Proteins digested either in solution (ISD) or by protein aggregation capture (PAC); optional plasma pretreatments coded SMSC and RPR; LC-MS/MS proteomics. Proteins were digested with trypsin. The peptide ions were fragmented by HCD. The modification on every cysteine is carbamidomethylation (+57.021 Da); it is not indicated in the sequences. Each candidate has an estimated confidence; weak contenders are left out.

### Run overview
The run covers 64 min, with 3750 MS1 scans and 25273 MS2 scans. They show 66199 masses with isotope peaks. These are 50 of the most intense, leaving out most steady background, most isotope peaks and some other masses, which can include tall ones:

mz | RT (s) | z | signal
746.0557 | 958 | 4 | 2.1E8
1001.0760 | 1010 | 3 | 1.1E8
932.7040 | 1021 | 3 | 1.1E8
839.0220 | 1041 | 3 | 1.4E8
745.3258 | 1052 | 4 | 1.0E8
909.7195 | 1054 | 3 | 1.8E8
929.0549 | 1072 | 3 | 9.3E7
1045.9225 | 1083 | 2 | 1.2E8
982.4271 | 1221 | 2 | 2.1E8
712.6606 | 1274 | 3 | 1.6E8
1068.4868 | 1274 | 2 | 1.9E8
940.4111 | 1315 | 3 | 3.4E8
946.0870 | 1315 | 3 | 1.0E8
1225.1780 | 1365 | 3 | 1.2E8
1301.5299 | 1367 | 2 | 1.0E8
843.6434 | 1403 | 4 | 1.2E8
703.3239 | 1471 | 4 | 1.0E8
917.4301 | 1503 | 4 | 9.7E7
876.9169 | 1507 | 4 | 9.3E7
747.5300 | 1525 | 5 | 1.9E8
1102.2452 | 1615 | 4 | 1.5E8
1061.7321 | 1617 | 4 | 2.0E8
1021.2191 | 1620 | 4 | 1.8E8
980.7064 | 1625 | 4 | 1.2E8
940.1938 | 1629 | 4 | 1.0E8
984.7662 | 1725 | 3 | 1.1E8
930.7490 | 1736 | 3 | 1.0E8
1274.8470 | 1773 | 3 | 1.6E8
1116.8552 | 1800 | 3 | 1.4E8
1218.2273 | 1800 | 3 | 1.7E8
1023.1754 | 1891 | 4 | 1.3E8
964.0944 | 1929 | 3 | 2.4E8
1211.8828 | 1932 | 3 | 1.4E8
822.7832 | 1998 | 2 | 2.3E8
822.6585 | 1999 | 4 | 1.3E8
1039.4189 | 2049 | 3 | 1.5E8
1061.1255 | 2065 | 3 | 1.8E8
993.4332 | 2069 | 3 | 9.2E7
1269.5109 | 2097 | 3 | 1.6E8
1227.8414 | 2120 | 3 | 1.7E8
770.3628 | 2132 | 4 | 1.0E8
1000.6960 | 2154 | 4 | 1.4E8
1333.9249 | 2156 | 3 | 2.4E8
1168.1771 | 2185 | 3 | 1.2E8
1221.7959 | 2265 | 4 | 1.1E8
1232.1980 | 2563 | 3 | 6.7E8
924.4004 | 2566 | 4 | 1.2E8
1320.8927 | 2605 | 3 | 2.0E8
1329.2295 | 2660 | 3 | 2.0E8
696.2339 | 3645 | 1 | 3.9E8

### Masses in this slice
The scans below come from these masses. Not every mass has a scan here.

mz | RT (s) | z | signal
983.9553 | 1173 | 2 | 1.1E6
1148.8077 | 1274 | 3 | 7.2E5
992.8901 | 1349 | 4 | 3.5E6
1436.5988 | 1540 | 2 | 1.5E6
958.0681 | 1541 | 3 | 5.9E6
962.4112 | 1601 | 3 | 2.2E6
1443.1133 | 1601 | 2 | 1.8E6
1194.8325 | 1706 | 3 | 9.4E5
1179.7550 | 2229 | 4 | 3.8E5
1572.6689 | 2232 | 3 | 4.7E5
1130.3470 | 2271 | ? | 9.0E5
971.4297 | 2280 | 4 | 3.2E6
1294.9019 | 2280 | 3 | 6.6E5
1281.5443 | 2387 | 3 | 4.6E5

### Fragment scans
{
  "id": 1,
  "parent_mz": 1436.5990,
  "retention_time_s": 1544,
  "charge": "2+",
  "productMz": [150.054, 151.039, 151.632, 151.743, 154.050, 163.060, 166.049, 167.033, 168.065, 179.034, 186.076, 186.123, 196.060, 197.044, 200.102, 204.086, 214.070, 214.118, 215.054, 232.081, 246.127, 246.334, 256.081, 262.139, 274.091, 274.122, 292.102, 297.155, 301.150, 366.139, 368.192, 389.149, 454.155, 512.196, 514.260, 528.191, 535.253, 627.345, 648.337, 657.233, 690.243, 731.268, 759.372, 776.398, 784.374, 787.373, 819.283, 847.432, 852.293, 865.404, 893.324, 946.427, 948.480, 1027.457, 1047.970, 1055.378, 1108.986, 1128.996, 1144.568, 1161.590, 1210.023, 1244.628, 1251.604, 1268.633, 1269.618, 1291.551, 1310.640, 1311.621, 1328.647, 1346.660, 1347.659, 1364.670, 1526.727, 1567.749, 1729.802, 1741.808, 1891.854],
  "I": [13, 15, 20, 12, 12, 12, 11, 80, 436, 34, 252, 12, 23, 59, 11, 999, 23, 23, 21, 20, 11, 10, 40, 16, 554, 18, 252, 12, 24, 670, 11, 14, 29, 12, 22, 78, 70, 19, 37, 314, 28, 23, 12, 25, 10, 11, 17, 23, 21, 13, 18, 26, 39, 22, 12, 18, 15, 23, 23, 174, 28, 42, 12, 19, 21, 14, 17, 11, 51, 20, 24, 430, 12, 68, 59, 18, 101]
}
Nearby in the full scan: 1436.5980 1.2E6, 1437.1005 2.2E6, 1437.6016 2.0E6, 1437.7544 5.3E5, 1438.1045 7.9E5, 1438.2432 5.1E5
Suggested sequence: NVTAQICIDK carrying about 1711 Da of N-glycan of unsettled composition [good, 90%]
Ion assignments:
  168.065 oxonium HexNAc-2H2O
  186.076 oxonium HexNAc-H2O
  186.123 a2
  200.102 internal AQ
  204.086 oxonium HexNAc
  214.118 b2
  246.127 internal IC-CO
  262.139 y2
  274.091 oxonium NeuAc-H2O
  274.122 internal IC
  292.102 oxonium NeuAc
  297.155 b3-H2O
  301.150 internal TAQ
  366.139 oxonium HexHexNAc
  368.192 b4-H2O
  389.149 internal CID
  514.260 b5
  528.191 oxonium Hex2HexNAc
  535.253 y4
  627.345 b6
  648.337 y5
  657.233 oxonium HexHexNAcNeuAc
  759.372 y6-NH3
  776.398 y6
  784.374 Y2++
  787.373 b7
  847.432 y7
  865.404 Y3++
  946.427 Y4++
  948.480 y8
  1027.457 Y5++
  1161.590 Y0
  1364.670 Y1
  1567.749 Y2
  1729.802 Y3
  1891.854 Y4

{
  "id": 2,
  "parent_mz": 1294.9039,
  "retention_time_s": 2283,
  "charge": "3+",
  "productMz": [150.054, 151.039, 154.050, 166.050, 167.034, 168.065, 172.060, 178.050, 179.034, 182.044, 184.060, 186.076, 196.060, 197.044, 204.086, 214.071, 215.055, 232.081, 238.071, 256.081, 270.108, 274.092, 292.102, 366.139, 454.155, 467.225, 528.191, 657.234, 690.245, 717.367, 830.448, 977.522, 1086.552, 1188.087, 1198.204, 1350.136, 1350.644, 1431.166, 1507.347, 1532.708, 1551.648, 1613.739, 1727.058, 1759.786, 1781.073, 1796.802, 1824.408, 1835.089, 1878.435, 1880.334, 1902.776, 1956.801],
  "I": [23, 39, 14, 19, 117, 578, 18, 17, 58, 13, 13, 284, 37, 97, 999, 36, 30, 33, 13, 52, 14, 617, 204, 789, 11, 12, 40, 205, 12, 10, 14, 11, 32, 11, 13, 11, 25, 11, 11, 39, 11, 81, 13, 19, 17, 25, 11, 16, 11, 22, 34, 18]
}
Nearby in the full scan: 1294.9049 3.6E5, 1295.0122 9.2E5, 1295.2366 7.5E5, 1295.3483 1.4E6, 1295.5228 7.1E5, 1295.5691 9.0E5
Suggested sequence: TIHDLHLFIENIDFN(+1913.68)K [good, 90%]
Ion assignments:
  168.065 oxonium HexNAc-2H2O
  186.076 oxonium HexNAc-H2O
  204.086 oxonium HexNAc
  274.092 oxonium NeuAc-H2O
  292.102 oxonium NeuAc
  366.139 oxonium HexHexNAc
  467.225 b4
  528.191 oxonium Hex2HexNAc
  657.234 oxonium HexHexNAcNeuAc
  717.367 b6
  830.448 b7
  977.522 b8
  1086.552 Y1++
  1188.087 Y2++
  1350.136 Y4++
  1350.644 Y4++ isotope
  1431.166 Y5++

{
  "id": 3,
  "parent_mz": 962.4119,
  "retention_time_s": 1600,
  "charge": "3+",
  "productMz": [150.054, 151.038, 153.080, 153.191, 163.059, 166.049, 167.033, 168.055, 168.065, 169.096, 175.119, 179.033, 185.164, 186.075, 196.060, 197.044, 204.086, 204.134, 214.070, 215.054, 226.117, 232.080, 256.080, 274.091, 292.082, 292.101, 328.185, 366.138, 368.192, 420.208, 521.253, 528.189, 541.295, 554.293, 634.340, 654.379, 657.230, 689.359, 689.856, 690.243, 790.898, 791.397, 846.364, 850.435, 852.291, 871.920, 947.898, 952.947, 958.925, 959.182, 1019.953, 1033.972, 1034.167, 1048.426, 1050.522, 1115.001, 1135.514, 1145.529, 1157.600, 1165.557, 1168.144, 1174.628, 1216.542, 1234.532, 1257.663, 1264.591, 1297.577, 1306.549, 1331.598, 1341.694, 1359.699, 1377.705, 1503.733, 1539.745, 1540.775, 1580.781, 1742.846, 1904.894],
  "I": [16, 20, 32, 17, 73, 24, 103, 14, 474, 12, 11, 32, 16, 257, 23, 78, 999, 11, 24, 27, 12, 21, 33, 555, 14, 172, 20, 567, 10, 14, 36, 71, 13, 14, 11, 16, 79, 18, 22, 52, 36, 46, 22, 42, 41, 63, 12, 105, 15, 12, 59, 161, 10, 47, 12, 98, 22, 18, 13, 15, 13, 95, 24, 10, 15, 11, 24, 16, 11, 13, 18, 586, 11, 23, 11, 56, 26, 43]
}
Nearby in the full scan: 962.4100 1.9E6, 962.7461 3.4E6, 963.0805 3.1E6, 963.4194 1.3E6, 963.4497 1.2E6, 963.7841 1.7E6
Suggested sequence: IVDVN(+1710.60)LTSEGK [good, 90%]
Ion assignments:
  168.065 oxonium HexNAc-2H2O
  185.164 a2
  186.075 oxonium HexNAc-H2O
  204.086 oxonium HexNAc
  204.134 y2
  274.091 oxonium NeuAc-H2O
  292.101 oxonium NeuAc
  328.185 b3
  366.138 oxonium HexHexNAc
  420.208 y4
  521.253 y5
  528.189 oxonium Hex2HexNAc
  541.295 b5
  634.340 y6
  654.379 b6
  657.230 oxonium HexHexNAcNeuAc
  689.359 Y1++
  689.856 Y1++ isotope
  790.898 Y2++
  791.397 Y2++ isotope
  871.920 Y3++
  952.947 Y4++
  1033.972 Y5++
  1174.628 Y0
  1377.705 Y1
  1580.781 Y2
  1742.846 Y3
  1904.894 Y4

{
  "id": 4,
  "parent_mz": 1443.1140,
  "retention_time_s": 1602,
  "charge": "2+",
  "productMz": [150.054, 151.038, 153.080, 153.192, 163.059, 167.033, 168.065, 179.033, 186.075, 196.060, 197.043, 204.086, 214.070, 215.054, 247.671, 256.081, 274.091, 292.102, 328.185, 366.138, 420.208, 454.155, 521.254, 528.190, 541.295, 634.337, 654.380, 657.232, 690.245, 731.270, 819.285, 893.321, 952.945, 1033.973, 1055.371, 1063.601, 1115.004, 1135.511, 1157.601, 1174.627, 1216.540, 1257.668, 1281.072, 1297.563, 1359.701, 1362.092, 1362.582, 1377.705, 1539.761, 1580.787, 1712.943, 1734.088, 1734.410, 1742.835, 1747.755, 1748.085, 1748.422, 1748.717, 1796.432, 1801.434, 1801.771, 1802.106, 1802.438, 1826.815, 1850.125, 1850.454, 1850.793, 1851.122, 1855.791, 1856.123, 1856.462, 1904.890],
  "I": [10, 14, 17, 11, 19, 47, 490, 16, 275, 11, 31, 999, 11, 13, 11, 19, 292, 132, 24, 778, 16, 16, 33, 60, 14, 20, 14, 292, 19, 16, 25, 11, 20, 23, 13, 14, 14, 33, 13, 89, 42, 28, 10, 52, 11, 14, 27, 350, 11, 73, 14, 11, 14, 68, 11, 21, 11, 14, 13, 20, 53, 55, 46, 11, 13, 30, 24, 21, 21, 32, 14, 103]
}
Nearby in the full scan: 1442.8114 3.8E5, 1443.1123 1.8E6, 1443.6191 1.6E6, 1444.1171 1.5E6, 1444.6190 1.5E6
Suggested sequence: IVDVN(+1710.60)LTSEGK [good, 90%]
Ion assignments:
  168.065 oxonium HexNAc-2H2O
  186.075 oxonium HexNAc-H2O
  204.086 oxonium HexNAc
  274.091 oxonium NeuAc-H2O
  292.102 oxonium NeuAc
  328.185 b3
  366.138 oxonium HexHexNAc
  420.208 y4
  521.254 y5
  528.190 oxonium Hex2HexNAc
  541.295 b5
  634.337 y6
  654.380 b6
  657.232 oxonium HexHexNAcNeuAc
  952.945 Y4++
  1033.973 Y5++
  1174.627 Y0
  1377.705 Y1
  1580.787 Y2
  1742.835 Y3
  1904.890 Y4

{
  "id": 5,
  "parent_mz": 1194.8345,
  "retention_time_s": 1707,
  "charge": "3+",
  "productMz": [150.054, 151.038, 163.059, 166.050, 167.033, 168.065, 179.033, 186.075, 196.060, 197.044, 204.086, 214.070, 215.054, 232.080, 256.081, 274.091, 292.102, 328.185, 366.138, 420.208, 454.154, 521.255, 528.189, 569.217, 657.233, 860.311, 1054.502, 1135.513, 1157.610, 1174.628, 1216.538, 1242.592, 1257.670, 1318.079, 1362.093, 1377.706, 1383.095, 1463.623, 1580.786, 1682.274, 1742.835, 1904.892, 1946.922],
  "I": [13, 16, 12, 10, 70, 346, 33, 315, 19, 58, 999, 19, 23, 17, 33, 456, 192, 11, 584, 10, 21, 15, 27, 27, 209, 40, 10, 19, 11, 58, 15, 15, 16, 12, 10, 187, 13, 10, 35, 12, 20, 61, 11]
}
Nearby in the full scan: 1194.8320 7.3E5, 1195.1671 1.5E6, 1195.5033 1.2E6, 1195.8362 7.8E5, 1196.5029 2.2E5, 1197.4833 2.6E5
Suggested sequence: IVDVN(+2407.85)LTSEGK [good, 90%]
Ion assignments:
  168.065 oxonium HexNAc-2H2O
  186.075 oxonium HexNAc-H2O
  204.086 oxonium HexNAc
  274.091 oxonium NeuAc-H2O
  292.102 oxonium NeuAc
  328.185 b3
  366.138 oxonium HexHexNAc
  420.208 y4
  521.255 y5
  528.189 oxonium Hex2HexNAc
  657.233 oxonium HexHexNAcNeuAc
  1174.628 Y0
  1377.706 Y1
  1580.786 Y2
  1742.835 Y3
  1904.892 Y4

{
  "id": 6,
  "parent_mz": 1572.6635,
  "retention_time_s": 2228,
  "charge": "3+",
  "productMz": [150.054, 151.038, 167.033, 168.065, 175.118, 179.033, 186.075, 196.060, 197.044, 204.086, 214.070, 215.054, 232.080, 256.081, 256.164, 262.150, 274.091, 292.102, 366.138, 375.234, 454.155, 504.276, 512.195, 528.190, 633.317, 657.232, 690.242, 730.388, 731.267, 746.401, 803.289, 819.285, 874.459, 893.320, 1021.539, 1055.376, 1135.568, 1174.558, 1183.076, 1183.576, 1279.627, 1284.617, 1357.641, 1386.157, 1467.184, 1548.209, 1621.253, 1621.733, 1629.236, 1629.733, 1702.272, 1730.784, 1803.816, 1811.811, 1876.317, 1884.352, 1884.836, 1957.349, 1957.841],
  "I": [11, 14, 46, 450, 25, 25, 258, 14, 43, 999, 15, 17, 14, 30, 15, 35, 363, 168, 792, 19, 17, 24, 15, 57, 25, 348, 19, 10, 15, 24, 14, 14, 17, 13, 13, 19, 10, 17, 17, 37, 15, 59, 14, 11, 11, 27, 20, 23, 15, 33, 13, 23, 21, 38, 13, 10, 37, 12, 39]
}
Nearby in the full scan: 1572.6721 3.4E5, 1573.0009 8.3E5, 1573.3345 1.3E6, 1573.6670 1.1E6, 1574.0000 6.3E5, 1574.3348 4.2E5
Suggested sequence: AALAAFNAQNN(+2350.83)GSNFQLEEISR [good, 90%]
Ion assignments:
  168.065 oxonium HexNAc-2H2O
  175.118 y1
  186.075 oxonium HexNAc-H2O
  204.086 oxonium HexNAc
  256.164 b3
  262.150 y2
  274.091 oxonium NeuAc-H2O
  292.102 oxonium NeuAc
  366.138 oxonium HexHexNAc
  375.234 y3
  504.276 y4
  512.195 oxonium HexHexNAcFuc
  528.190 oxonium Hex2HexNAc
  633.317 y5
  657.232 oxonium HexHexNAcNeuAc
  730.388 b8
  746.401 y6
  874.459 y7
  1135.568 y9
  1183.076 Y0++
  1183.576 Y0++ isotope
  1279.627 y11
  1284.617 Y1++
  1357.641 Y1+Fuc++
  1386.157 Y2++
  1467.184 Y3++
  1548.209 Y4++
  1629.236 Y5++
  1629.733 Y5++ isotope
  1803.816 y16-NH3

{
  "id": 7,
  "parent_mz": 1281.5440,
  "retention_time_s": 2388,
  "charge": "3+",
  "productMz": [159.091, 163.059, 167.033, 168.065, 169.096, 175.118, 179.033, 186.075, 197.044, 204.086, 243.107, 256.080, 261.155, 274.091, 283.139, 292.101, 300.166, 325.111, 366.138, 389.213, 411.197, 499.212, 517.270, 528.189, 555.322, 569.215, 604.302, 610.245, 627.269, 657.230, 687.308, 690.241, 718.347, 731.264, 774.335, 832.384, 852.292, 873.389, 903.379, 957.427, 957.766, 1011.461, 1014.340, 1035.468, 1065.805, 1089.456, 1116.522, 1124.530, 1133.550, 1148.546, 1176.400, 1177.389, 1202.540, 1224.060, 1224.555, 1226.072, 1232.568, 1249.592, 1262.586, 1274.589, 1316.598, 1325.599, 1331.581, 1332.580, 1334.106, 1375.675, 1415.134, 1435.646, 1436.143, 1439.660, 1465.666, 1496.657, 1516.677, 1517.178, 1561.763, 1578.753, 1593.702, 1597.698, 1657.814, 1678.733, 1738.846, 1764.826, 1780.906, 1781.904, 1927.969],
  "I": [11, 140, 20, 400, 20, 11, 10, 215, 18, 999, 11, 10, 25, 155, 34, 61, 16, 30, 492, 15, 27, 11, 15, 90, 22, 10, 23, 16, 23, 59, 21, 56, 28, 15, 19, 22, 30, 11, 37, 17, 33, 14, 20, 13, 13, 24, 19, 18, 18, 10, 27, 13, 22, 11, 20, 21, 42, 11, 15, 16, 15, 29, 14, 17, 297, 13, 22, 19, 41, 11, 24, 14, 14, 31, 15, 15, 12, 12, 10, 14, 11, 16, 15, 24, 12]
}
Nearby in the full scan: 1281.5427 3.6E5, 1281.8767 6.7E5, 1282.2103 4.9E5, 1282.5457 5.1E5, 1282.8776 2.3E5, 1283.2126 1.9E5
Suggested sequence: TDPANQFEWLESTLNNSQQNK with an N-glycan of about 1378 Da, composition not settled [good, 90%]
Ion assignments:
  159.091 immonium W
  168.065 oxonium HexNAc-2H2O
  169.096 internal PA
  186.075 oxonium HexNAc-H2O
  204.086 oxonium HexNAc
  243.107 internal NQ
  261.155 y2
  283.139 internal PAN
  366.138 oxonium HexHexNAc
  389.213 y3
  411.197 internal PANQ
  499.212 b5
  517.270 y4
  528.189 oxonium Hex2HexNAc
  604.302 y5
  610.245 b6-NH3
  627.269 b6
  687.308 internal PANQFE
  718.347 y6
  774.335 b7
  832.384 y7
  903.379 b8
  957.427 Y2+++
  957.766 Y2+++ isotope
  1011.461 Y3+++
  1089.456 b9
  1116.522 y10-NH3
  1124.530 y19++
  1133.550 y10
  1202.540 b10
  1232.568 Y0++
  1262.586 y11
  1331.581 b11
  1332.580 b11 isotope
  1334.106 Y1++
  1375.675 y12
  1435.646 Y2++
  1436.143 Y2++ isotope
  1516.677 Y3++
  1517.178 Y3++ isotope
  1561.763 y13
  1597.698 Y4++
  1678.733 Y5++

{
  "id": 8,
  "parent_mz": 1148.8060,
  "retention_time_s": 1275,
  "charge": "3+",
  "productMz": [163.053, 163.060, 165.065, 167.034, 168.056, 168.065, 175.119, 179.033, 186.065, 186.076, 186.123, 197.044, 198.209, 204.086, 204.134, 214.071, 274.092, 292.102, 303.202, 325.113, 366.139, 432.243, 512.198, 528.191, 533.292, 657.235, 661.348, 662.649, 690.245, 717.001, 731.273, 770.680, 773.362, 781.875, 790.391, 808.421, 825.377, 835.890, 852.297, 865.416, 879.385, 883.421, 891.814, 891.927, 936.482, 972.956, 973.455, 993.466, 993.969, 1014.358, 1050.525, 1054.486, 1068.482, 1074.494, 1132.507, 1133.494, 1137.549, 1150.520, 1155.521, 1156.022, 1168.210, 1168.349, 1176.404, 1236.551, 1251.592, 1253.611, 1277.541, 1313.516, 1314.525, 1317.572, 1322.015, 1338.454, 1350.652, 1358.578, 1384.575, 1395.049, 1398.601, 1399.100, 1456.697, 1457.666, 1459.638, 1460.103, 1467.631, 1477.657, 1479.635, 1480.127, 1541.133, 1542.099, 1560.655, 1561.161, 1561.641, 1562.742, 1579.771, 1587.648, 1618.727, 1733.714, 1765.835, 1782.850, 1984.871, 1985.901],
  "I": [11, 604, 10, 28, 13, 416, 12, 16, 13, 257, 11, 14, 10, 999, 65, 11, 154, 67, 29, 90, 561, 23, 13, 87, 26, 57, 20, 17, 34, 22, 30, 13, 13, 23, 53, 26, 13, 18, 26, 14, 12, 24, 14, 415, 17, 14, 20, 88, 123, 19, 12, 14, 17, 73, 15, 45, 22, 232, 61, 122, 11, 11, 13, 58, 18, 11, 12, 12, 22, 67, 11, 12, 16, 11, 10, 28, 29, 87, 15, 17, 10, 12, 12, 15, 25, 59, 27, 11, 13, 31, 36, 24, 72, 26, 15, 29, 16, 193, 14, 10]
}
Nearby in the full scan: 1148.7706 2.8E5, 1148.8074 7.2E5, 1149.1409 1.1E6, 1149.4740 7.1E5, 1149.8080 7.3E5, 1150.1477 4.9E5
Suggested sequence: LTNNSNQFQTEVGK plus an N-glycan near 1865 Da; its composition is open [good, 90%]
Ion assignments:
  168.065 oxonium HexNAc-2H2O
  186.076 oxonium HexNAc-H2O
  186.123 y2-H2O
  204.086 oxonium HexNAc
  204.134 y2
  303.202 y3
  366.139 oxonium HexHexNAc
  432.243 y4
  528.191 oxonium Hex2HexNAc
  533.292 y5
  661.348 y6
  662.649 Y2+++
  770.680 Y4+++
  790.391 Y0++
  808.421 y7
  891.927 Y1++
  936.482 y8
  993.466 Y2++
  993.969 Y2++ isotope
  1050.525 y9
  1074.494 Y3++
  1137.549 y10
  1155.521 Y4++
  1156.022 Y4++ isotope
  1236.551 Y5++
  1251.592 y11
  1579.771 Y0
  1782.850 Y1
  1985.901 Y2

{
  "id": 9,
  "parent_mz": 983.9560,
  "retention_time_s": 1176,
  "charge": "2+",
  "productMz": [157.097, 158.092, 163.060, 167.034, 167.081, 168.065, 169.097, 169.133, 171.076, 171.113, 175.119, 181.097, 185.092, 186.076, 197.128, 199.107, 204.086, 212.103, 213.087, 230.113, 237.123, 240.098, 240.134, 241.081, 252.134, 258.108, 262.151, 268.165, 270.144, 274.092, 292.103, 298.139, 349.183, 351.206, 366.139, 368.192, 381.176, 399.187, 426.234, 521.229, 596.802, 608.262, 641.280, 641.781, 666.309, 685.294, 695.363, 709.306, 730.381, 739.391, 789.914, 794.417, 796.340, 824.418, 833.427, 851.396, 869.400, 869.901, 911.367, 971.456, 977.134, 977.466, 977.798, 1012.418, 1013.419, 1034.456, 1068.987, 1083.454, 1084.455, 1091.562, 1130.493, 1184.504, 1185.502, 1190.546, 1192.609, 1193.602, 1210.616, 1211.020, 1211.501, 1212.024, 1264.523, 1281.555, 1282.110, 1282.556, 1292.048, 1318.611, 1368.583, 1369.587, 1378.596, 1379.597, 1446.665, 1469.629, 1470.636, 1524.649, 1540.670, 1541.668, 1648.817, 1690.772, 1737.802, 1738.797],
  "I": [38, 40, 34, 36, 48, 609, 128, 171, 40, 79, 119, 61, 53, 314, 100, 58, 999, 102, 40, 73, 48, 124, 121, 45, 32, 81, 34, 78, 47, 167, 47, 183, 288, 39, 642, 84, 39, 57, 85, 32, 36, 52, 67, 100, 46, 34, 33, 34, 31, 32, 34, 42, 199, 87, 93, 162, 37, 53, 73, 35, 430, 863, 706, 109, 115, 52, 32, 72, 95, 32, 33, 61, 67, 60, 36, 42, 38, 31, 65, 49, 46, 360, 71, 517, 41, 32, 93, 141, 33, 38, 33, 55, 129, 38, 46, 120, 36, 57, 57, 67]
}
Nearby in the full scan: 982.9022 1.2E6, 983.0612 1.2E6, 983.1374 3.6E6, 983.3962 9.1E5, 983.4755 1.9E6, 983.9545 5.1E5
Suggested sequence: ETPVATSPTATDSTSGDSSR [good, 90%]
Ion assignments:
  158.092 y1-NH3
  175.119 y1
  213.087 b2-H2O
  262.151 y2
  349.183 y3
  521.229 y5
  608.262 y6
  641.280 y13++
  641.781 y13++ isotope
  709.306 y7
  796.340 y8
  911.367 y9
  1012.418 y10
  1013.419 y10 isotope
  1083.454 y11
  1084.455 y11 isotope
  1184.504 y12
  1185.502 y12 isotope
  1264.523 y13-NH3
  1281.555 y13
  1282.556 y13 isotope
  1368.583 y14
  1369.587 y14 isotope
  1446.665 b15
  1469.629 y15
  1540.670 y16

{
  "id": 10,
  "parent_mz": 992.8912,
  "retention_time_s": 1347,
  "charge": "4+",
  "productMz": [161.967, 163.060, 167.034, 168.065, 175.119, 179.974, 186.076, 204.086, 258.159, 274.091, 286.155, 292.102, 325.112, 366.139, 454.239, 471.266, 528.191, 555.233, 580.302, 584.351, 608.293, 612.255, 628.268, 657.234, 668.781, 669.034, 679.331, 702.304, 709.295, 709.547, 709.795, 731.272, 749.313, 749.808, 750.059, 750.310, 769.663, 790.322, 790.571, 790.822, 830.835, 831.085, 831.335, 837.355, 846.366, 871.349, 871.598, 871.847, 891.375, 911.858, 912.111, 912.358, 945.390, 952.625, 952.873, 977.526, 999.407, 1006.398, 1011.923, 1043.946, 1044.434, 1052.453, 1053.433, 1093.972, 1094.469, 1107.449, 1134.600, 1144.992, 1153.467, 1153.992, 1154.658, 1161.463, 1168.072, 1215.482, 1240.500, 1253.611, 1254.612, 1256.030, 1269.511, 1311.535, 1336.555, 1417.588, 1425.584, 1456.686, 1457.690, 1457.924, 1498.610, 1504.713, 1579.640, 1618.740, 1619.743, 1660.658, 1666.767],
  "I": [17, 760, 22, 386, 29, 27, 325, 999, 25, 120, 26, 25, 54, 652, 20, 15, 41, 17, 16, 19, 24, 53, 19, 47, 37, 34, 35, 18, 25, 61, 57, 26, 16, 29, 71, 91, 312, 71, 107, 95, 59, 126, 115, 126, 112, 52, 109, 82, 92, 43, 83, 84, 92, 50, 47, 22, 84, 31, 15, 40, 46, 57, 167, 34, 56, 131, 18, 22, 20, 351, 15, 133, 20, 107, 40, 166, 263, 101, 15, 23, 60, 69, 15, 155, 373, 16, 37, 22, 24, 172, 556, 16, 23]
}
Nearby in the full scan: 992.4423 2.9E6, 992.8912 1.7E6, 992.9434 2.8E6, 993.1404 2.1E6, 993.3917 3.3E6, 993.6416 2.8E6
Suggested sequence: VWQGHANASFCPHGYGCR plus an N-glycan near 1865 Da; its composition is open [good, 90%]
Ion assignments:
  168.065 oxonium HexNAc-2H2O
  175.119 y1
  186.076 oxonium HexNAc-H2O
  204.086 oxonium HexNAc
  258.159 a2
  286.155 b2
  366.139 oxonium HexHexNAc
  528.191 oxonium Hex2HexNAc
  555.233 y4
  580.302 a5
  608.293 b5
  612.255 y5
  628.268 Y2++++
  668.781 Y3++++
  669.034 Y3++++ isotope
  679.331 b6
  709.295 Y4++++
  709.547 Y4++++ isotope
  709.795 Y4++++ 2nd isotope
  749.313 y6
  749.808 Y5++++
  750.059 Y5++++ isotope
  750.310 Y5++++ 2nd isotope
  769.663 Y1+++
  846.366 y7
  891.375 Y3+++
  945.390 Y4+++
  999.407 Y5+++
  1006.398 y8
  1052.453 Y0++
  1153.467 y9
  1153.992 Y1++
  1240.500 y10
  1311.535 y11
  1336.555 Y3++
  1417.588 Y4++
  1425.584 y12
  1498.610 Y5++

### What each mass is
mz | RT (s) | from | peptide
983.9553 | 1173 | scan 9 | ETPVATSPTATDSTSGDSSR
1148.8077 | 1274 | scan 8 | LTNNSNQFQTEVGK plus an N-glycan near 1865 Da; its composition is open
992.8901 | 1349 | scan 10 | VWQGHANASFCPHGYGCR plus an N-glycan near 1865 Da; its composition is open
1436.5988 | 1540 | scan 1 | NVTAQICIDK plus an N-glycan near 1711 Da; its composition is open
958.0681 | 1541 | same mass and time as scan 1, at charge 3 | NVTAQICIDK plus an N-glycan near 1711 Da; its composition is open
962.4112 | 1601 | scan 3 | IVDVN(+1710.60)LTSEGK
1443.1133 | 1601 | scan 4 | IVDVN(+1710.60)LTSEGK
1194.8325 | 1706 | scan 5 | IVDVN(+2407.85)LTSEGK
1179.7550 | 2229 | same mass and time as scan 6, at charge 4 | AALAAFNAQNN(+2350.83)GSNFQLEEISR
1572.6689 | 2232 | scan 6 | AALAAFNAQNN(+2350.83)GSNFQLEEISR
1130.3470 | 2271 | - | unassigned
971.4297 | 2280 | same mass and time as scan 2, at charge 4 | TIHDLHLFIENIDFN(+1913.68)K
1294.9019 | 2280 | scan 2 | TIHDLHLFIENIDFN(+1913.68)K
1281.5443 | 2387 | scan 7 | TDPANQFEWLESTLNNSQQNK plus an N-glycan near 1378 Da; its composition is open